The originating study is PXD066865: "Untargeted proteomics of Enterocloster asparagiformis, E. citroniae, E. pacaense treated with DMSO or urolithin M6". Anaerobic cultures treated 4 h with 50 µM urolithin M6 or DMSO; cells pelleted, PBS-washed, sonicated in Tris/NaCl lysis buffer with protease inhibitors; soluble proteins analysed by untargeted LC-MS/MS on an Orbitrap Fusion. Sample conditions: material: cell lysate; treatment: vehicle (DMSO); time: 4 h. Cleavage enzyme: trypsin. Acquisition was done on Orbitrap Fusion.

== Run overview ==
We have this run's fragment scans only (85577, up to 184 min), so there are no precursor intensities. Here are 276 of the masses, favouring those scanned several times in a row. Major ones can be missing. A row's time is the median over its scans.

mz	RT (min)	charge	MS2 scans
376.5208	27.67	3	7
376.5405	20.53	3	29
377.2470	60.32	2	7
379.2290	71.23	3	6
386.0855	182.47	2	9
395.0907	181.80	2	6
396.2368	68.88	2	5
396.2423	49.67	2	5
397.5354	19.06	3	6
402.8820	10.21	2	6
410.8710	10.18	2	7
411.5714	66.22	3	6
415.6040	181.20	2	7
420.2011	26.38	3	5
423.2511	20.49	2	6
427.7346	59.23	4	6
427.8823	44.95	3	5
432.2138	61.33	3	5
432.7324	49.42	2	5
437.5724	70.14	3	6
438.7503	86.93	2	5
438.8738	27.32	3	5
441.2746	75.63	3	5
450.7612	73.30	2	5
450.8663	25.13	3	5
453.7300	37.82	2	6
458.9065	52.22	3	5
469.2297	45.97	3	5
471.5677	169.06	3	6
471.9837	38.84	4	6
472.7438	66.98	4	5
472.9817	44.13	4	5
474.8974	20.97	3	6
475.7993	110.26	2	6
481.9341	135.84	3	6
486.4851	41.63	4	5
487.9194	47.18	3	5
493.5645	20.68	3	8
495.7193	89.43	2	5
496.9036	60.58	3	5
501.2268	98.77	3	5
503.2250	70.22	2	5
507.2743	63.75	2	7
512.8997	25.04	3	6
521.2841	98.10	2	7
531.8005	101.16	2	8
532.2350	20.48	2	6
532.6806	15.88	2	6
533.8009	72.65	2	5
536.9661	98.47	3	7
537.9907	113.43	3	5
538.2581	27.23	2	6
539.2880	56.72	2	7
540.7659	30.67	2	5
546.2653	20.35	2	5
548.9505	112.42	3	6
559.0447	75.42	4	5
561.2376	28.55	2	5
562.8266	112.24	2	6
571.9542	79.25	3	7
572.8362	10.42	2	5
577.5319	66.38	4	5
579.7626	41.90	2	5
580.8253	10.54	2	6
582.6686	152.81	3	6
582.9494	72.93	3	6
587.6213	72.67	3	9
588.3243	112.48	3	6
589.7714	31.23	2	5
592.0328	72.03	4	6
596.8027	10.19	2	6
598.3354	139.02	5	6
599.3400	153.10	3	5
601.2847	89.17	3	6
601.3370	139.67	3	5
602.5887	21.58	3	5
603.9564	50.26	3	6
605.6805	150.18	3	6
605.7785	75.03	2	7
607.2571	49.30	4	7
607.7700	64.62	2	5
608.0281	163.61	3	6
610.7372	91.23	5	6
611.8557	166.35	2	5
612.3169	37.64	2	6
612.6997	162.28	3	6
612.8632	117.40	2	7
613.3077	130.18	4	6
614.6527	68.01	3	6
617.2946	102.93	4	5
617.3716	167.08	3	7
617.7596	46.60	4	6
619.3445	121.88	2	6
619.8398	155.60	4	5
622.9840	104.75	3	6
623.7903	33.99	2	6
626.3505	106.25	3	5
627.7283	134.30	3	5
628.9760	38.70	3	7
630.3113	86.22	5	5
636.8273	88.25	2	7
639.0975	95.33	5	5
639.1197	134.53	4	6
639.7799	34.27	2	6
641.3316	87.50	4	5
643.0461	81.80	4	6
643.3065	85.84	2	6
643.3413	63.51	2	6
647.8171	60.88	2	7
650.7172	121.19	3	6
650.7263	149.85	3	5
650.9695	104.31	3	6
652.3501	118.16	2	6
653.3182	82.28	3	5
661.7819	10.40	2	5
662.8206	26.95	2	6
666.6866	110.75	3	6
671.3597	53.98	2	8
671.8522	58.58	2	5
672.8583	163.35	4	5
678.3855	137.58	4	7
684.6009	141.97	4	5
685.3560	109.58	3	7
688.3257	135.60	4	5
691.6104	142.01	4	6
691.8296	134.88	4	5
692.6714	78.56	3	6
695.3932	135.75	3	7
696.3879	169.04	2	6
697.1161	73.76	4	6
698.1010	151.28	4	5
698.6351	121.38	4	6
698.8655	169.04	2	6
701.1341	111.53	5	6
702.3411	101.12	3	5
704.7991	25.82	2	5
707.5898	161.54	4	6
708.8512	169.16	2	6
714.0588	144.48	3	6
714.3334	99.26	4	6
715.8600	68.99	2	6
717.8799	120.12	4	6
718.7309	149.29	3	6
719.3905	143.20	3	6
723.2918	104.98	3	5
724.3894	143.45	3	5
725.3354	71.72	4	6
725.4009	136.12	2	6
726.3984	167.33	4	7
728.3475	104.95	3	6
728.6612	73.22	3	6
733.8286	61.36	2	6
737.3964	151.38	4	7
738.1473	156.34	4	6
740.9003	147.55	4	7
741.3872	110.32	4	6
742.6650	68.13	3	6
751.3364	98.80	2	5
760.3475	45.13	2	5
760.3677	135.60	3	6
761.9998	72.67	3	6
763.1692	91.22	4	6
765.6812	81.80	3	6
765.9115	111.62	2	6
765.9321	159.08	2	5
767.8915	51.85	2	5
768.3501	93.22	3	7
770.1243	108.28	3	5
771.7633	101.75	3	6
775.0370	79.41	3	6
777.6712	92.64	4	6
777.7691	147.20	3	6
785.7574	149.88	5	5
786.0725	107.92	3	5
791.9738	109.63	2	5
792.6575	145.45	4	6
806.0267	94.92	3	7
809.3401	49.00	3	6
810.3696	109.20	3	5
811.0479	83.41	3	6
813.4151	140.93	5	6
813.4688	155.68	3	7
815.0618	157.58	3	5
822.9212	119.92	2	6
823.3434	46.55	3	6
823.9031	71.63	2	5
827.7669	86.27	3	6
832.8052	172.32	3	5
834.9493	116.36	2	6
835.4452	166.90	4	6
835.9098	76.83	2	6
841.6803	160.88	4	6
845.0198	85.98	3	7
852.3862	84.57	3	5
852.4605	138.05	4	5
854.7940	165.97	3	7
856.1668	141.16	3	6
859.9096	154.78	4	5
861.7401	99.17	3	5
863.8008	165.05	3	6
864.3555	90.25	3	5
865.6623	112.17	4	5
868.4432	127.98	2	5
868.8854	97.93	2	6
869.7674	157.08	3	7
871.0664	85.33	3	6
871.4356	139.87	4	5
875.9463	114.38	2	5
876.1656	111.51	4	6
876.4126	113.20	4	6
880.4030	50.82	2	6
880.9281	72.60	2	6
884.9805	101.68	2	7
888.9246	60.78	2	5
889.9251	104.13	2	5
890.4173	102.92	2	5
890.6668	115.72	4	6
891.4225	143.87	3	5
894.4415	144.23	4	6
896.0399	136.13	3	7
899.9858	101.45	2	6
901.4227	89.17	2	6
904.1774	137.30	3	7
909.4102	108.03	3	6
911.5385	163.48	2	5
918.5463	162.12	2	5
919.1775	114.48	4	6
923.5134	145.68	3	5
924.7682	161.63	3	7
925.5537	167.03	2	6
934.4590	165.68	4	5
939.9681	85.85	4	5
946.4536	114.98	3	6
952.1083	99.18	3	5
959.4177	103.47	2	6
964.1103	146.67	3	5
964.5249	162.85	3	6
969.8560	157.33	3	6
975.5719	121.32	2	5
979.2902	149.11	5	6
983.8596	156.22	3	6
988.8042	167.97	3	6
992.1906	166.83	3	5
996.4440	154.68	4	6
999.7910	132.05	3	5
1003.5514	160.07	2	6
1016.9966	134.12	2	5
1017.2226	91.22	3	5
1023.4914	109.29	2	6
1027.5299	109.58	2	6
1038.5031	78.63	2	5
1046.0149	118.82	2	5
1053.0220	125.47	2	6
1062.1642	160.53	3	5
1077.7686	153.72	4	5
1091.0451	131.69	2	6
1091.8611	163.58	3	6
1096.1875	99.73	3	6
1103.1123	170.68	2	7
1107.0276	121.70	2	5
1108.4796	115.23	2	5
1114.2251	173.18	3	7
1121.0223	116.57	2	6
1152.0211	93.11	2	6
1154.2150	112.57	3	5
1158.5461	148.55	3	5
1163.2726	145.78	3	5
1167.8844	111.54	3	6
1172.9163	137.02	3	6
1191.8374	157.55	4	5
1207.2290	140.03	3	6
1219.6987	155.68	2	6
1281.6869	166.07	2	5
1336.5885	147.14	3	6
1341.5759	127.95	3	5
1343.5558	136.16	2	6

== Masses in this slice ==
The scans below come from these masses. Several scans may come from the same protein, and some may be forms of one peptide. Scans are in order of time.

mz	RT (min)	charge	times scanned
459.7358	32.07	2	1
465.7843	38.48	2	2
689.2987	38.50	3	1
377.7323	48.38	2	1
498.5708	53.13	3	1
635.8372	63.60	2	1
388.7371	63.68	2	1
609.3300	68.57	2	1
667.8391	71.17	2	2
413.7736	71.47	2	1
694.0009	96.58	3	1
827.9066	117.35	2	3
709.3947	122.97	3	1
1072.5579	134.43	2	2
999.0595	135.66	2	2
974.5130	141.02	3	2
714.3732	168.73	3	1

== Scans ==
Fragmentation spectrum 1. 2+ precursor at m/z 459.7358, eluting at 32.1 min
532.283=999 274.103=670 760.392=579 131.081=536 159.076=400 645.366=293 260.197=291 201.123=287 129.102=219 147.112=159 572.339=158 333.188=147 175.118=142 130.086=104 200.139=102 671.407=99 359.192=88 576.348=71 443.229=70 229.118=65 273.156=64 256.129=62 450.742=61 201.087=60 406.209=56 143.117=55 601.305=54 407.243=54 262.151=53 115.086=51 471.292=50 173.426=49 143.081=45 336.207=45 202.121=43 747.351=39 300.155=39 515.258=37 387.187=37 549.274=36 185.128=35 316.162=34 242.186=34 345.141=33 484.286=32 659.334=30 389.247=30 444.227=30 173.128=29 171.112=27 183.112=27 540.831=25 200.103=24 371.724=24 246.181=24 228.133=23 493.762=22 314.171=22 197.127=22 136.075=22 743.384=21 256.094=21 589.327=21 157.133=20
Proposed sequence: SADIAQASR (very high)
Source protein: Molybdopterin molybdenumtransferase (CLOSTASPAR_03148, C0D1L0, [Clostridium] asparagiforme)
Ion assignments: 131.081 a2, 157.133 internal IA-CO, 159.076 b2, 175.118 y1, 185.128 internal IA, 200.103 internal AQ, 201.123 internal DI-CO, 229.118 internal DI, 256.094 b3-H2O, 262.151 y2, 274.103 b3, 300.155 internal ADI, 316.162 y3-NH3, 333.188 y3, 359.192 a4, 387.187 b4, 515.258 y5-NH3, 532.283 y5, 645.366 y6, 760.392 y7

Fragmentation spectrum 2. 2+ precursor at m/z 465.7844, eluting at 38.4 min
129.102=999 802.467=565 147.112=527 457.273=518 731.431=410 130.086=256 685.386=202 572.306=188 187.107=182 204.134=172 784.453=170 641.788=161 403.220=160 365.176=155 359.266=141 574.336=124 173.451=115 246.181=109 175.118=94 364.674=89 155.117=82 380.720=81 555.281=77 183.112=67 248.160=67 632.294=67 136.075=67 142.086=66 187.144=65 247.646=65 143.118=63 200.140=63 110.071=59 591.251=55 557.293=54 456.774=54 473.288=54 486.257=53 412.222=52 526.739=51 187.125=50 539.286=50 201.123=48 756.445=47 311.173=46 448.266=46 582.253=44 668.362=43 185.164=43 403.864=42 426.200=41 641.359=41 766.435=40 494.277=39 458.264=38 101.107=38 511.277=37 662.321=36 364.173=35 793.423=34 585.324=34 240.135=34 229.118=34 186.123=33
Proposed sequence: KAGTVDLVK (very high)
Source protein: Galactokinase family protein (WMQ36_26675, A0ABV1DDU4, Enterocloster hominis)
Ion assignments: 101.107 a1, 129.102 y1-H2O, 130.086 y1-NH3, 147.112 y1, 183.112 b2-NH3, 200.140 b2, 201.123 internal TV, 229.118 internal DL, 240.135 b3-NH3, 246.181 y2, 359.266 y3, 456.774 prec-H2O(2+), 457.273 b5, 555.281 b6-NH3, 572.306 b6, 668.362 b7-NH3, 685.386 b7, 731.431 y7, 766.435 b8-H2O, 784.453 b8, 802.467 y8

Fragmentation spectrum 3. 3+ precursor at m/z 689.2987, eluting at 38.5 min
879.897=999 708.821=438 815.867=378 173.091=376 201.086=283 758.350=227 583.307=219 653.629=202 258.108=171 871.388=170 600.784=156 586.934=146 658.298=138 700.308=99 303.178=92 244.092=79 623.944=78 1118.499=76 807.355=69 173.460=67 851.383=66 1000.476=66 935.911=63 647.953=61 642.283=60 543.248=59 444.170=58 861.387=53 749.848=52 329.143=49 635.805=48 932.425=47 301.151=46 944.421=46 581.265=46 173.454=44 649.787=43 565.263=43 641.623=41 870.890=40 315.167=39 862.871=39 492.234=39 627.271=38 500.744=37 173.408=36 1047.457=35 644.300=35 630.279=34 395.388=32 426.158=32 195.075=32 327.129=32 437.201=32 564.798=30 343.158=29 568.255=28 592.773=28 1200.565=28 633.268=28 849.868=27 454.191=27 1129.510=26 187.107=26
Proposed sequence: unknown

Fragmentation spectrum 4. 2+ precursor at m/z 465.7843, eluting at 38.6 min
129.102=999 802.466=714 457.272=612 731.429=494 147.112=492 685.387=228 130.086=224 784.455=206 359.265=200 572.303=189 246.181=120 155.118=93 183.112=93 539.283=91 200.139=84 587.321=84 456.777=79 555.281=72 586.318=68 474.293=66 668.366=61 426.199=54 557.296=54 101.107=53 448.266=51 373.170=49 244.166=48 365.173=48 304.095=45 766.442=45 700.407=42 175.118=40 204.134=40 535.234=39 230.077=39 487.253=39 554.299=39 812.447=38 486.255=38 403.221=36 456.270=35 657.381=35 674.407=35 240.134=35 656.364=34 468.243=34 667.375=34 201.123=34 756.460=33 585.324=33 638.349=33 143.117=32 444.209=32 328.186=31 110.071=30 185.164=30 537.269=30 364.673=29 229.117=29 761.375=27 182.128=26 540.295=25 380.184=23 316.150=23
Same precursor as scan 2 and at about the same time. The peaks in common include that scan's b6, b7, b8, y1, y2, y3, y7 and y8.
Proposed sequence: KAGTVDLVK (very high)
Source protein: Galactokinase family protein (WMQ36_26675, A0ABV1DDU4, Enterocloster hominis)
Ion assignments: 101.107 a1, 129.102 y1-H2O, 130.086 y1-NH3, 147.112 y1, 182.128 b2-H2O, 183.112 b2-NH3, 200.139 b2, 201.123 internal TV, 229.117 internal DL, 240.134 b3-NH3, 246.181 y2, 316.150 internal TVD, 328.186 internal VDL, 359.265 y3, 373.170 internal GTVD, 456.777 prec-H2O(2+), 457.272 b5, 474.293 y4, 555.281 b6-NH3, 572.303 b6, 657.381 y6-NH3, 667.375 b7-H2O, 668.366 b7-NH3, 674.407 y6, 685.387 b7, 731.429 y7, 756.460 a8, 766.442 b8-H2O, 784.455 b8, 802.466 y8

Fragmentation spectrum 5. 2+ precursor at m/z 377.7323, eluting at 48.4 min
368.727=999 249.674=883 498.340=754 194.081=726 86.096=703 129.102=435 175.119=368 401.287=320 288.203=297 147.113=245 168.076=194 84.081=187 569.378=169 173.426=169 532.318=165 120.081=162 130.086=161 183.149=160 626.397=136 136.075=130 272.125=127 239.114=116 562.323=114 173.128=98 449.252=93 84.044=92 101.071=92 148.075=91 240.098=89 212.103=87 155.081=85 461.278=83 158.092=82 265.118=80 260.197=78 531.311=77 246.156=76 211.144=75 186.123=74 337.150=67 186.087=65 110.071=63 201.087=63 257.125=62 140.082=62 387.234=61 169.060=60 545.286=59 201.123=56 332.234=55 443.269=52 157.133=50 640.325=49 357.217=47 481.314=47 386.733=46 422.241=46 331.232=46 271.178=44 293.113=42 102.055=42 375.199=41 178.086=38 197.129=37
Proposed sequence: QGAPLIR (very high)
Source protein: Phenylacetate-coenzyme A ligase (CLOSTASPAR_00461, C0CU12, [Clostridium] asparagiforme)
Ion assignments: 84.044 Q-NH3 immonium, 86.096 L/I immonium, 101.071 a1, 158.092 a2, 168.076 b2-H2O, 169.060 b2-NH3, 175.119 y1, 183.149 internal PL-CO, 186.087 b2, 211.144 internal PL, 239.114 b3-H2O, 240.098 b3-NH3, 249.674 y4(2+), 257.125 b3, 271.178 y2-NH3, 288.203 y2, 337.150 b4-NH3, 368.727 prec-H2O(2+), 401.287 y3, 449.252 b5-H2O, 481.314 y4-NH3, 498.340 y4, 569.378 y5, 626.397 y6

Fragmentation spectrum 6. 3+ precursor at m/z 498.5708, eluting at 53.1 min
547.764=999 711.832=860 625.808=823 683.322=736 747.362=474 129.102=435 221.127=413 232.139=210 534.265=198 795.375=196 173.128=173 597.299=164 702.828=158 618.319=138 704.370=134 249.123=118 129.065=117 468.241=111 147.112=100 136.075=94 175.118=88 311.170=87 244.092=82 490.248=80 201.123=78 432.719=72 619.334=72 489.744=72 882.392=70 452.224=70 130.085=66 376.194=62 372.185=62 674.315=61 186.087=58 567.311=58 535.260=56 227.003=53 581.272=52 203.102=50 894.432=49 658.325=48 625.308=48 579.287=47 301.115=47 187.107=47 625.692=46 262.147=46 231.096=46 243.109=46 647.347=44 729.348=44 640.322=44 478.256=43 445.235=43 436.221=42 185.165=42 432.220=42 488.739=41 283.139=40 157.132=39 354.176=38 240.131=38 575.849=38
Proposed sequence: AGDGVTEREFAEGR (very high)
Source protein: Molybdopterin molybdenumtransferase (CLOSTASPAR_03148, C0D1L0, [Clostridium] asparagiforme)
Ion assignments: 129.065 b2, 173.128 internal VT-CO, 175.118 y1, 201.123 internal VT, 203.102 internal TE-CO, 231.096 internal TE, 232.139 y2, 244.092 b3, 301.115 b4, 432.220 y4, 432.719 y7(2+), 547.764 y9(2+), 579.287 y5, 597.299 y10(2+), 625.808 y11(2+), 674.315 y12-H2O(2+), 683.322 y12(2+), 702.828 y13-H2O(2+), 711.832 y13(2+)

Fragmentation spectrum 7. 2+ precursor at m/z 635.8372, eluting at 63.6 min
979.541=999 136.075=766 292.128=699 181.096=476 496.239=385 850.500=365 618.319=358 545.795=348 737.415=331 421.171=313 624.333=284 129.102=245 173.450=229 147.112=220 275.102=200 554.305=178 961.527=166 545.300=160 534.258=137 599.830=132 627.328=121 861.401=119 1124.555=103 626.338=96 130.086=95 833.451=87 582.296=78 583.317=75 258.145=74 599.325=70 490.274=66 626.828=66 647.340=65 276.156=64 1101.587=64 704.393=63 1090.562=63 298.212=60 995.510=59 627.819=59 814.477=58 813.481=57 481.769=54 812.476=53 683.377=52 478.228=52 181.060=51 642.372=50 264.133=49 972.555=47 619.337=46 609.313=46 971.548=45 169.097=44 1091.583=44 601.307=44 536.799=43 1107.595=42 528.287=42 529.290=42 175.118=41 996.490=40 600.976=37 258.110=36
Proposed sequence: YQELLKGYEK (very high)
Source protein: Galactokinase family protein (WMQ36_26675, A0ABV1DDU4, Enterocloster hominis)
Ion assignments: 129.102 y1-H2O, 130.086 y1-NH3, 136.075 Y immonium, 147.112 y1, 258.110 internal QE, 258.145 y2-H2O, 264.133 a2, 275.102 b2-NH3, 276.156 y2, 292.128 b2, 421.171 b3, 478.228 y4-H2O, 490.274 y8(2+), 496.239 y4, 534.258 b4, 545.300 y9-H2O(2+), 545.795 y9-NH3(2+), 554.305 y9(2+), 624.333 y5, 626.828 prec-H2O(2+), 627.328 prec-NH3(2+), 647.340 b5, 737.415 y6, 850.500 y7, 961.527 y8-H2O, 979.541 y8, 995.510 b8, 1090.562 y9-NH3, 1107.595 y9, 1124.555 b9

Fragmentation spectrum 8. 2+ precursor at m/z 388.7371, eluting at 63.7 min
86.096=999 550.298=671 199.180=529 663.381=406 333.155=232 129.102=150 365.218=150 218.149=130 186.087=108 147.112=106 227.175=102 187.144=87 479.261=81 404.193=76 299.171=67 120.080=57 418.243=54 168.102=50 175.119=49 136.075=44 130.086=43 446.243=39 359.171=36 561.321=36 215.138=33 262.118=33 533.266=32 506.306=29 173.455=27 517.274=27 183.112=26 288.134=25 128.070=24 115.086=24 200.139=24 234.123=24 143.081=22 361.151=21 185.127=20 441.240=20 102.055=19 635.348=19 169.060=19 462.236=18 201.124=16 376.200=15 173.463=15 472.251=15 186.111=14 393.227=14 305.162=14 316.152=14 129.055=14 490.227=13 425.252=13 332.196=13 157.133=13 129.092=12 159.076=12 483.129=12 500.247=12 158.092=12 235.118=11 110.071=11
Proposed sequence: ILNAAFK (very low); alternatively ILNAFAK (very low)
Source protein: TetR/AcrR family transcriptional regulator (WMQ36_04660, A0ABV1D1I1, Enterocloster hominis), if the peptide is right
Ion assignments, assuming the first: 86.096 L/I immonium, 115.086 internal AA-CO, 120.080 F immonium, 129.102 y1-H2O, 130.086 y1-NH3, 143.081 internal AA, 147.112 y1, 158.092 internal NA-CO, 186.087 internal NA, 199.180 a2, 227.175 b2, 299.171 internal LNA, 332.196 y6(2+), 365.218 y3, 404.193 internal NAAF, 418.243 y4-H2O, 533.266 y5-NH3, 550.298 y5, 663.381 y6

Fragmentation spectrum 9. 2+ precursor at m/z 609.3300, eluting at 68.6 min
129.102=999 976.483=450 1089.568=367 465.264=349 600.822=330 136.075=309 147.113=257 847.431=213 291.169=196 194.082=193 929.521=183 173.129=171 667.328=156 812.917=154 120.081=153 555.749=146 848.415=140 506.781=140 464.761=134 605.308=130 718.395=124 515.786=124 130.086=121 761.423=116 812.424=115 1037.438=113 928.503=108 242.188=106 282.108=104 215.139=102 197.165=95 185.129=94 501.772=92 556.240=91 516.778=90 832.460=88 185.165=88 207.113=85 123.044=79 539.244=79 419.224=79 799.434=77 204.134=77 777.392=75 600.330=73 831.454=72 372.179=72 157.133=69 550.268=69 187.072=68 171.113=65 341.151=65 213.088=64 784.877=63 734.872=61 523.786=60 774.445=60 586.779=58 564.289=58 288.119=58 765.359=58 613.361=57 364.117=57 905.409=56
Proposed sequence: KLEELWQSGK (very high)
Source protein: Glucose-1-phosphate cytidylyltransferase (rfbF, A0A3E2VRZ1, Enterocloster citroniae)
Ion assignments: 129.102 y1-H2O, 130.086 y1-NH3, 147.113 y1, 204.134 y2, 242.188 b2, 291.169 y3, 372.179 internal LEE, 419.224 y4, 600.330 prec-H2O(2+), 600.822 prec-NH3(2+), 605.308 y5, 613.361 b5, 718.395 y6, 799.434 b6, 847.431 y7, 976.483 y8, 1089.568 y9

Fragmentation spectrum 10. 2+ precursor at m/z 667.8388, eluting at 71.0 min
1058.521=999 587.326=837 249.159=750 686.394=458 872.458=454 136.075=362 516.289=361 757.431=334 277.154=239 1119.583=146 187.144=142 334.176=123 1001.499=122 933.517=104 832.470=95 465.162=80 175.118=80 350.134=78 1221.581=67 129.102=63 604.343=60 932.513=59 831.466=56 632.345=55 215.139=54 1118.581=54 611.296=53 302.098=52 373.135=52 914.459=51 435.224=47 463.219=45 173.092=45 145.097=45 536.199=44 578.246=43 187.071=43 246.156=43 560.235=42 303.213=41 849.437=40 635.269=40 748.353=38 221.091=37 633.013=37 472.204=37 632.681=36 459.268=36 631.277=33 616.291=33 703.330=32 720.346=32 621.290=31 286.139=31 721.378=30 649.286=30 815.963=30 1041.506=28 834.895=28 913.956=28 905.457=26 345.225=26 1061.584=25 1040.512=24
Proposed sequence: LYGEDAVAGNVAR (very high)
Source protein: Galactokinase family protein (WMQ36_26675, A0ABV1DDU4, Enterocloster hominis)
Ion assignments: 136.075 Y immonium, 175.118 y1, 187.071 internal GE, 221.091 internal YG, 246.156 y2, 249.159 a2, 277.154 b2, 286.139 internal DAV, 302.098 internal GED, 334.176 b3, 345.225 y3, 350.134 internal YGE, 373.135 internal GEDA, 435.224 a4, 459.268 y4, 463.219 b4, 465.162 internal YGED, 516.289 y5, 560.235 b5-H2O, 578.246 b5, 587.326 y6, 611.296 y12(2+), 621.290 a6, 631.277 b6-H2O, 649.286 b6, 686.394 y7, 748.353 b7, 757.431 y8, 872.458 y9, 1001.499 y10, 1040.512 y11-H2O, 1058.521 y11, 1221.581 y12

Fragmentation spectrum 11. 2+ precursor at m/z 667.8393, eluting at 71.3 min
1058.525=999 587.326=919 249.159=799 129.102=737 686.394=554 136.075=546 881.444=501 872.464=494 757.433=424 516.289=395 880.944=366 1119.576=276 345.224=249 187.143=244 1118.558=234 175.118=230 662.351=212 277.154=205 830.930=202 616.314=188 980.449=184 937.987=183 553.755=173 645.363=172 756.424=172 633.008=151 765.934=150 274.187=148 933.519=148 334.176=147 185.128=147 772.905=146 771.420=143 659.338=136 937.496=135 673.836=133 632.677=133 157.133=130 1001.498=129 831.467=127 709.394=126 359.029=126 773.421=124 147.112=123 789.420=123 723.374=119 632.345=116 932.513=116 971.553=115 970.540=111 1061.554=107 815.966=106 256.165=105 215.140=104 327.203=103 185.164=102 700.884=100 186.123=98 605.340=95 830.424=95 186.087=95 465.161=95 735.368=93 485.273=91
The same precursor as scan 10 and at about the same time. Recurring here: that scan's y3, y5, y6, y7, y8, y9, y10 and y11.
Proposed sequence: LYGEDAVAGNVAR (very high)
Source protein: Galactokinase family protein (WMQ36_26675, A0ABV1DDU4, Enterocloster hominis)
Ion assignments: 136.075 Y immonium, 175.118 y1, 249.159 a2, 277.154 b2, 334.176 b3, 345.224 y3, 465.161 internal YGED, 516.289 y5, 587.326 y6, 686.394 y7, 757.433 y8, 872.464 y9, 1001.498 y10, 1058.525 y11

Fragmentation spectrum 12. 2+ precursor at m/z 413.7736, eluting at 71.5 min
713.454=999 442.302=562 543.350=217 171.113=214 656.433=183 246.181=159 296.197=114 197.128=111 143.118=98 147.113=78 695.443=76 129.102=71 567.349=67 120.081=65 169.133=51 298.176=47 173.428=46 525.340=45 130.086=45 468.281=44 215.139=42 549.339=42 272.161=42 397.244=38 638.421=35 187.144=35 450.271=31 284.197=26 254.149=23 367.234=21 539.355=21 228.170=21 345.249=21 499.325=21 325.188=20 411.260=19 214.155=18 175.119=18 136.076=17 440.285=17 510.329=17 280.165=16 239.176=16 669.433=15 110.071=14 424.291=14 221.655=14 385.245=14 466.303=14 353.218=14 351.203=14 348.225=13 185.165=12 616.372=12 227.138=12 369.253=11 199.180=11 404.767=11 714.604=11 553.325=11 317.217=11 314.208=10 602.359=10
Proposed sequence: IGLTPVVK (very high)
Source protein: Phenylacetate-coenzyme A ligase (CLOSTASPAR_00461, C0CU12, [Clostridium] asparagiforme)
Ion assignments: 129.102 y1-H2O, 130.086 y1-NH3, 143.118 a2, 147.113 y1, 169.133 internal PV-CO, 171.113 b2, 187.144 internal LT-CO, 197.128 internal PV, 215.139 internal LT, 221.655 y4(2+), 228.170 y2-H2O, 246.181 y2, 254.149 internal GLT-H2O, 272.161 internal GLT, 280.165 internal TPV-H2O, 284.197 b3, 296.197 internal PVV, 298.176 internal TPV, 345.249 y3, 348.225 y7-H2O(2+), 367.234 b4-H2O, 385.245 b4, 397.244 internal TPVV, 404.767 prec-H2O(2+), 411.260 internal LTPV, 424.291 y4-H2O, 442.302 y4, 525.340 y5-H2O, 543.350 y5, 638.421 y6-H2O, 656.433 y6, 695.443 y7-H2O, 713.454 y7

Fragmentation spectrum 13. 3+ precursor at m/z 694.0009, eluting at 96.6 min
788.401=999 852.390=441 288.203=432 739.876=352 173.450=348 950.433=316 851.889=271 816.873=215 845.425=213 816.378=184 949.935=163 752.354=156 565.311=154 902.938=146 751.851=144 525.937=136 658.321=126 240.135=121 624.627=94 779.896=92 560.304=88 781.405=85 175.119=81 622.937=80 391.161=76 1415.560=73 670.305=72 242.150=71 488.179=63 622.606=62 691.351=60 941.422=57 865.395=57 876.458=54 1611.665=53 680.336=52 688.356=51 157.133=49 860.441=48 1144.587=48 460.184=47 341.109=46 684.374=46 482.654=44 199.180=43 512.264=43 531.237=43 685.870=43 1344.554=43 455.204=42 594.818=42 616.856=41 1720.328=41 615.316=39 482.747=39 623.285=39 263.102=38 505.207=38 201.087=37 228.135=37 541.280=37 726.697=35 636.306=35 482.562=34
Proposed sequence: AGFDNPPFDRSPVDGYAVR (very high)
Source protein: Molybdopterin molybdenumtransferase (CLOSTASPAR_03148, C0D1L0, [Clostridium] asparagiforme)
Ion assignments: 175.119 y1, 391.161 b4, 488.179 b5-NH3, 505.207 b5, 560.304 y10(2+), 565.311 y5, 680.336 y6, 691.351 y12(2+), 739.876 y13(2+), 779.896 y14-NH3(2+), 788.401 y14(2+), 845.425 y15(2+), 876.458 y8, 902.938 y16(2+)

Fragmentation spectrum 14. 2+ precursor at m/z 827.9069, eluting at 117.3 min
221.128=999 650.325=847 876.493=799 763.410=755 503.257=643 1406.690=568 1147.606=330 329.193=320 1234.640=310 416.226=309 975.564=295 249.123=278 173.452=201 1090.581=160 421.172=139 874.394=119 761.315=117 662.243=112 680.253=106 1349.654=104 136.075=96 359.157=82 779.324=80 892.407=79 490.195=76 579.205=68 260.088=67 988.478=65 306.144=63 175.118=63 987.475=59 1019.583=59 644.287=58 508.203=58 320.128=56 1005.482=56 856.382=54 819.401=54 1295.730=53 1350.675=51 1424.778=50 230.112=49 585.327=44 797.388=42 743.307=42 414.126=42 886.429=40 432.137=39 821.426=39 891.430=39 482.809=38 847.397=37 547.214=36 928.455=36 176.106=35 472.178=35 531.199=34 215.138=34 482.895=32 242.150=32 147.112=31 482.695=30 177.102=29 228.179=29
Proposed sequence: TFGDSGDVLLFSSPGR (very high)
Source protein: Galactokinase family protein (WMQ36_26675, A0ABV1DDU4, Enterocloster hominis)
Ion assignments: 175.118 y1, 221.128 a2, 249.123 b2, 260.088 internal GDS, 306.144 b3, 329.193 y3, 359.157 internal SGDV, 416.226 y4, 421.172 b4, 490.195 b5-H2O, 503.257 y5, 508.203 b5, 547.214 b6-H2O, 650.325 y6, 662.243 b7-H2O, 680.253 b7, 761.315 b8-H2O, 763.410 y7, 779.324 b8, 819.401 prec-NH3(2+), 874.394 b9-H2O, 876.493 y8, 892.407 b9, 975.564 y9, 987.475 b10-H2O, 988.478 b10-H2O isotope, 1005.482 b10, 1090.581 y10, 1147.606 y11, 1234.640 y12, 1349.654 y13, 1406.690 y14

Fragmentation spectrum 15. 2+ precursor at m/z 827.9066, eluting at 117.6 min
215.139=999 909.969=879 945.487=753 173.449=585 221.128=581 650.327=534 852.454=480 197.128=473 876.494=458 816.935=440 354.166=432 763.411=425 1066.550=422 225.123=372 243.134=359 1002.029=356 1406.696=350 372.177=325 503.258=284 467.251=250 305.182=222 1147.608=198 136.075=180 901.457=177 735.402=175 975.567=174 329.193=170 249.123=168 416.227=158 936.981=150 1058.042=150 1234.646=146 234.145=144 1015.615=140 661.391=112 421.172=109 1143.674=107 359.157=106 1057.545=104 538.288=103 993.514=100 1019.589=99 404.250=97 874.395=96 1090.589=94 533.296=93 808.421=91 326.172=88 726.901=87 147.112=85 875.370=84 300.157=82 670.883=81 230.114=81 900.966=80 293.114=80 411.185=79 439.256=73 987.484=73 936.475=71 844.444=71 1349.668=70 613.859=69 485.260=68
Same precursor as scan 14 and at about the same time. Recurring here: that scan's y7, y8, y9, y10, y11, y12, y13 and y14.
Proposed sequence: TFGDSGDVLLFSSPGR (very high)
Source protein: Galactokinase family protein (WMQ36_26675, A0ABV1DDU4, Enterocloster hominis)
Ion assignments: 221.128 a2, 249.123 b2, 329.193 y3, 359.157 internal SGDV, 416.227 y4, 421.172 b4, 503.258 y5, 650.327 y6, 763.411 y7, 874.395 b9-H2O, 876.494 y8, 975.567 y9, 987.484 b10-H2O, 1090.589 y10, 1147.608 y11, 1234.646 y12, 1349.668 y13, 1406.696 y14

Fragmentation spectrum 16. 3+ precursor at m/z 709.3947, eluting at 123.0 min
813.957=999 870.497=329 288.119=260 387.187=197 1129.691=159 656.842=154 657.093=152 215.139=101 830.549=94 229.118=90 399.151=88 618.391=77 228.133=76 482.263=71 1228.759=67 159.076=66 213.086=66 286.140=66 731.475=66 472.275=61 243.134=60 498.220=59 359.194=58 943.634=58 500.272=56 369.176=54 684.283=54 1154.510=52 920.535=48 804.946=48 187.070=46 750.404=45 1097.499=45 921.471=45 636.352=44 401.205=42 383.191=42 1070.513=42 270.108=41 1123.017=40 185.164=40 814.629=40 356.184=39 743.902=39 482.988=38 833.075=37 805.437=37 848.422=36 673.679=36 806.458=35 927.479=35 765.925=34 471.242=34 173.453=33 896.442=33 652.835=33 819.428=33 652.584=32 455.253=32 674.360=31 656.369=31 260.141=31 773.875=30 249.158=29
Proposed sequence: TGEVLPDGEVGEIVITTLRK (very high)
Source protein: Phenylacetate-coenzyme A ligase (CLOSTASPAR_00461, C0CU12, [Clostridium] asparagiforme)
Ion assignments: 159.076 b2, 187.070 internal GE, 213.086 internal PD, 215.139 internal IT, 229.118 internal EV, 243.134 internal EI, 270.108 b3-H2O, 286.140 internal GEV, 288.119 b3, 359.194 a4, 369.176 b4-H2O, 383.191 internal LPDG, 387.187 b4, 399.151 internal PDGE, 472.275 a5, 482.263 b5-H2O, 498.220 internal PDGEV, 500.272 b5, 618.391 y5, 731.475 y6, 804.946 y15-H2O(2+), 805.437 y15-NH3(2+), 813.957 y15(2+), 830.549 y7, 870.497 y16(2+), 943.634 y8, 1129.691 y10, 1228.759 y11

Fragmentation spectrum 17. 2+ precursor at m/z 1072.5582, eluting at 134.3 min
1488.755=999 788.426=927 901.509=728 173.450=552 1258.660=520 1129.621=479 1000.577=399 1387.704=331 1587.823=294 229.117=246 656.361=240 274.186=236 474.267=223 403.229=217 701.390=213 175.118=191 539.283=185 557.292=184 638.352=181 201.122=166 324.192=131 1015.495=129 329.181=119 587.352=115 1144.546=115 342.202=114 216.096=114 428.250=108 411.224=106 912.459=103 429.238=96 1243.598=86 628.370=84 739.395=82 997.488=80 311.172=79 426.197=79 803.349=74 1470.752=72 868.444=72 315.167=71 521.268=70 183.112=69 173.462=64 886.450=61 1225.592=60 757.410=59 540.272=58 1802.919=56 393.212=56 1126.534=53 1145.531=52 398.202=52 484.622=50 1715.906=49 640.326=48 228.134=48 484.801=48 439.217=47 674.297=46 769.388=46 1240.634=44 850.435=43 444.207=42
Proposed sequence: EVLSQVTEEEVISNLAEVR (very high)
Source protein: Galactokinase family protein (WMQ36_26675, A0ABV1DDU4, Enterocloster hominis)
Ion assignments: 175.118 y1, 201.122 a2, 216.096 internal SQ, 228.134 internal QV, 229.117 b2, 274.186 y2, 311.172 internal LSQ-H2O, 315.167 internal SQV, 324.192 b3-H2O, 329.181 internal LSQ, 342.202 b3, 403.229 y3, 411.224 b4-H2O, 428.250 internal VLSQ, 429.238 b4, 474.267 y4, 539.283 b5-H2O, 540.272 b5-NH3, 557.292 b5, 587.352 y5, 628.370 a6, 638.352 b6-H2O, 656.361 b6, 701.390 y6, 739.395 b7-H2O, 757.410 b7, 788.426 y7, 868.444 b8-H2O, 886.450 b8, 901.509 y8, 997.488 b9-H2O, 1000.577 y9, 1015.495 b9, 1126.534 b10-H2O, 1129.621 y10, 1144.546 b10, 1225.592 b11-H2O, 1243.598 b11, 1258.660 y11, 1387.704 y12, 1470.752 y13-H2O, 1488.755 y13, 1587.823 y14, 1802.919 y16

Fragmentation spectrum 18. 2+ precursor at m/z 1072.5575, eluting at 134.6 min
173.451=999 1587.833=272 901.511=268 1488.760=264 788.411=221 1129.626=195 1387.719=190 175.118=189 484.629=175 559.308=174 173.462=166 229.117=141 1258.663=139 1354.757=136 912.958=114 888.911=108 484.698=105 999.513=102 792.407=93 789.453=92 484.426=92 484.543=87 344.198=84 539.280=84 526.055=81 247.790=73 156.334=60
Same precursor as scan 17 and at about the same time. Shared peaks include scan 17's y1, y7, y8, y10, y11, y12, y13 and y14.
Proposed sequence: EVLSQVTEEEVISNLAEVR (very high)
Source protein: Galactokinase family protein (WMQ36_26675, A0ABV1DDU4, Enterocloster hominis)
Ion assignments: 175.118 y1, 229.117 b2, 539.280 b5-H2O, 788.411 y7, 901.511 y8, 999.513 y18-NH3(2+), 1129.626 y10, 1258.663 y11, 1387.719 y12, 1488.760 y13, 1587.833 y14

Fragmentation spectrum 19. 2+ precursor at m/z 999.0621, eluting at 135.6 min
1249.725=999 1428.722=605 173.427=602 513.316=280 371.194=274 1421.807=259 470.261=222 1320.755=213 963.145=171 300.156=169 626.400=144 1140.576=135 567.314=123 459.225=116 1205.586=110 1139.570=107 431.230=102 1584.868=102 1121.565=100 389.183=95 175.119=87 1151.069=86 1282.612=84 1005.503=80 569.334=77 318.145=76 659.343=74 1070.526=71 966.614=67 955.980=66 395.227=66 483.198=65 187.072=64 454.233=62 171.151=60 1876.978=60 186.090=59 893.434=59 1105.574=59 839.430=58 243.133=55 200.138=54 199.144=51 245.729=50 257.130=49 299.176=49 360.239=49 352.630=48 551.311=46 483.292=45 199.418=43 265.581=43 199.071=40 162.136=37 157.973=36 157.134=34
Proposed sequence: EGILYTAPADNLILPGIAR (high)
Source protein: D-alanine transaminase (ABID13_000497, A0A3E2VJZ3, Enterocloster citroniae)
Ion assignments: 175.119 y1, 187.072 b2, 300.156 b3, 395.227 b4-H2O, 513.316 y5, 626.400 y6, 659.343 b6-H2O, 966.614 y9, 1249.725 y12, 1320.755 y13, 1421.807 y14, 1584.868 y15

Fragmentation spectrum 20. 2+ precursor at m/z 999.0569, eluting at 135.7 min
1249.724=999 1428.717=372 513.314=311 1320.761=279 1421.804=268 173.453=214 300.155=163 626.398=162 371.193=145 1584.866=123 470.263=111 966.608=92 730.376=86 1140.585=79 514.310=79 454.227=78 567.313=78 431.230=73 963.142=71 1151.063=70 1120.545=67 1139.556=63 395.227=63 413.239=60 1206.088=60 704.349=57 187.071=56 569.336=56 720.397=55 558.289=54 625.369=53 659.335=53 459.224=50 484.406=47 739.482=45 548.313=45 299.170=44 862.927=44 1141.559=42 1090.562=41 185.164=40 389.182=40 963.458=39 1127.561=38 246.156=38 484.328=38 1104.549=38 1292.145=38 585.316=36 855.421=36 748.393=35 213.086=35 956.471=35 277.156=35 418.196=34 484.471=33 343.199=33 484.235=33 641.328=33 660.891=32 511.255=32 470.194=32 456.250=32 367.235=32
Same precursor as scan 19 and at about the same time. Recurring here: scan 19's b3, y5, y6, y9, y12, y13, y14 and y15.
Proposed sequence: EGILYTAPADNLILPGIAR (very high)
Source protein: D-alanine transaminase (ABID13_000497, A0A3E2VJZ3, Enterocloster citroniae)
Ion assignments: 187.071 b2, 246.156 y2, 277.156 internal LY, 300.155 b3, 395.227 b4-H2O, 413.239 b4, 513.314 y5, 558.289 b5-H2O, 625.369 y12(2+), 626.398 y6, 659.335 b6-H2O, 660.891 y13(2+), 720.397 a7, 730.376 b7-H2O, 739.482 y7, 748.393 b7, 966.608 y9, 1249.724 y12, 1320.761 y13, 1421.804 y14, 1584.866 y15

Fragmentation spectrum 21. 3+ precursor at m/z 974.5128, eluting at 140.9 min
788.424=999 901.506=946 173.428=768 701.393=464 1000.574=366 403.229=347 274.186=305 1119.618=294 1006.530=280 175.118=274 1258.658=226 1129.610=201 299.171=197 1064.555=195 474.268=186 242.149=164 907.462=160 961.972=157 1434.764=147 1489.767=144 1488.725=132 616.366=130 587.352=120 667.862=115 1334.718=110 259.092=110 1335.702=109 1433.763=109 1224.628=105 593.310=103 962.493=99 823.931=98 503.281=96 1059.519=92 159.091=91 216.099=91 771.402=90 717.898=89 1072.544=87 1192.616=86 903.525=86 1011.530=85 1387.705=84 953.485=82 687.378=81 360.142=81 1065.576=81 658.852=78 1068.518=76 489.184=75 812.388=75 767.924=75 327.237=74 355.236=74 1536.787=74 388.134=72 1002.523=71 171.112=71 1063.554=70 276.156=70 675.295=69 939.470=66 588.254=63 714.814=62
Compared with scan 17, the neutral mass is about 777.41 Da heavier. The peaks in common include scan 17's y5, y6, y7, y8, y9, y10, y11 and y12. Shifted by that mass: that scan's b2 to 1006.530 (b9 here), b3 to 1119.618 (b10 here), b5 to 1334.718 (b12 here), b6 to 1433.763 (b13 here).
Proposed sequence: VAQFFGKEVLSQVTEEEVISNLAEVR (very high)
Source protein: Galactokinase family protein (WMQ36_26675, A0ABV1DDU4, Enterocloster hominis)
Ion assignments: 171.112 b2, 175.118 y1, 216.099 internal SQ, 259.092 internal EE, 274.186 y2, 299.171 b3, 360.142 internal TEE, 388.134 internal EEE, 403.229 y3, 474.268 y4, 489.184 internal TEEE, 587.352 y5, 593.310 b5, 658.852 b12-H2O(2+), 667.862 b12(2+), 701.393 y6, 767.924 b14(2+), 771.402 y7-NH3, 788.424 y7, 823.931 b15-NH3(2+), 901.506 y8, 907.462 b8, 1000.574 y9, 1006.530 b9, 1063.554 y19-H2O(2+), 1072.544 y19(2+), 1119.618 b10, 1129.610 y10, 1224.628 b22(2+), 1258.658 y11, 1334.718 b12, 1387.705 y12, 1433.763 b13, 1434.764 b13 isotope

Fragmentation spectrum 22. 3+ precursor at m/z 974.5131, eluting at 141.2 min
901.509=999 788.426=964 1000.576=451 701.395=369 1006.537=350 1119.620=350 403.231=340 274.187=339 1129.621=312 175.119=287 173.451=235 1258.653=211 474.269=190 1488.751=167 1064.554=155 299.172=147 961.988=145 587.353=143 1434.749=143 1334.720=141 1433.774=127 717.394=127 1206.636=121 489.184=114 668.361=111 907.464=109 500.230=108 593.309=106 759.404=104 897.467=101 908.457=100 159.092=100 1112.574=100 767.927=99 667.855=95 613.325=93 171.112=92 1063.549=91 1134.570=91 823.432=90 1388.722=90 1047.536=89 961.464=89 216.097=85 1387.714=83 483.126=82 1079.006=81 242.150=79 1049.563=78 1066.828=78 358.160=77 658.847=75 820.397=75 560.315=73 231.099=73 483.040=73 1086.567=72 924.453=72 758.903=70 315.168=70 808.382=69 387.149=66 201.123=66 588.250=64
Same precursor as scan 21 and at about the same time. Recurring here: scan 21's y5, y6, y7, y8, y9, y10, y11 and y12.
Proposed sequence: VAQFFGKEVLSQVTEEEVISNLAEVR (very high)
Source protein: Galactokinase family protein (WMQ36_26675, A0ABV1DDU4, Enterocloster hominis)
Ion assignments: 171.112 b2, 175.119 y1, 201.123 internal LS, 216.097 internal SQ, 231.099 internal TE, 274.187 y2, 299.172 b3, 315.168 internal GKE, 358.160 internal EEV, 403.231 y3, 474.269 y4, 489.184 internal TEEE, 560.315 b10(2+), 587.353 y5, 593.309 b5, 658.847 b12-H2O(2+), 667.855 b12(2+), 668.361 b12(2+) isotope, 701.395 y6, 717.394 b13(2+), 758.903 b14-H2O(2+), 759.404 b14-NH3(2+), 767.927 b14(2+), 788.426 y7, 823.432 b15-H2O(2+), 901.509 y8, 907.464 b8, 1000.576 y9, 1006.537 b9, 1063.549 y19-H2O(2+), 1119.620 b10, 1129.621 y10, 1206.636 b11, 1258.653 y11, 1334.720 b12, 1387.714 y12, 1388.722 y12 isotope, 1433.774 b13, 1488.751 y13

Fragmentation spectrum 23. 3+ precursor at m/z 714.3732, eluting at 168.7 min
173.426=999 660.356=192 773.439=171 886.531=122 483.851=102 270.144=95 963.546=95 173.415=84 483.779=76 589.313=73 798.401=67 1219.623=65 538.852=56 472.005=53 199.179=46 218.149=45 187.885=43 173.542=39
Proposed sequence: STVLC[+58.0055]ATSSYALLLAEEIAK (high)
Source protein: Phenylacetate-coenzyme A ligase (CLOSTASPAR_00461, C0CU12, [Clostridium] asparagiforme)
Ion assignments: 218.149 y2, 270.144 b3-H2O, 589.313 y5, 660.356 y6, 773.439 y7, 886.531 y8

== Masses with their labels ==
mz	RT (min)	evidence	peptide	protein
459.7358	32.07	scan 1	SADIAQASR	Molybdopterin molybdenumtransferase (C0D1L0)
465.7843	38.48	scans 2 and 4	KAGTVDLVK	Galactokinase family protein (A0ABV1DDU4)
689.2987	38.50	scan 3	unknown	-
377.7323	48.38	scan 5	QGAPLIR	Phenylacetate-coenzyme A ligase (C0CU12)
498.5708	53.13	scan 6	AGDGVTEREFAEGR	Molybdopterin molybdenumtransferase (C0D1L0)
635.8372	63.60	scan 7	YQELLKGYEK	Galactokinase family protein (A0ABV1DDU4)
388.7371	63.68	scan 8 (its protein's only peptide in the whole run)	ILNAAFK (only a guess)	TetR/AcrR family transcriptional regulator (A0ABV1D1I1), if the peptide is right (rests on one peptide)
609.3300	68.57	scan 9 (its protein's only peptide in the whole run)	KLEELWQSGK	rfbF (rests on one peptide)
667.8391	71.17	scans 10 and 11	LYGEDAVAGNVAR	Galactokinase family protein (A0ABV1DDU4)
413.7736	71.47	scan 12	IGLTPVVK	Phenylacetate-coenzyme A ligase (C0CU12)
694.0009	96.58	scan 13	AGFDNPPFDRSPVDGYAVR	Molybdopterin molybdenumtransferase (C0D1L0)
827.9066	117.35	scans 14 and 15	TFGDSGDVLLFSSPGR	Galactokinase family protein (A0ABV1DDU4)
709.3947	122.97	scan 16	TGEVLPDGEVGEIVITTLRK	Phenylacetate-coenzyme A ligase (C0CU12)
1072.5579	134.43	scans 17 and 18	EVLSQVTEEEVISNLAEVR	Galactokinase family protein (A0ABV1DDU4)
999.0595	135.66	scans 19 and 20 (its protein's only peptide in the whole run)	EGILYTAPADNLILPGIAR	D-alanine transaminase (A0A3E2VJZ3) (rests on one peptide)
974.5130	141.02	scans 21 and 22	VAQFFGKEVLSQVTEEEVISNLAEVR	Galactokinase family protein (A0ABV1DDU4)
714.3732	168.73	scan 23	STVLC[+58.0055]ATSSYALLLAEEIAK	Phenylacetate-coenzyme A ligase (C0CU12)

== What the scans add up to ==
- Scans 1, 6 and 13: 3 peptides of Molybdopterin molybdenumtransferase (CLOSTASPAR_03148, C0D1L0, [Clostridium] asparagiforme). These scans cover residues 16-29 and 84-111 of its 444 residues.
- Scans 2, 4, 7, 10, 11, 14, 15, 17, 18, 21 and 22: 6 peptides of Galactokinase family protein (WMQ36_26675, A0ABV1DDU4, Enterocloster hominis). These scans cover residues 22-60, 120-128 and 268-293 of its 431 residues.
- Scans 5, 12, 16 and 23: 4 peptides of Phenylacetate-coenzyme A ligase (CLOSTASPAR_00461, C0CU12, [Clostridium] asparagiforme). These scans cover residues 161-180, 255-281 and 381-388 of its 410 residues.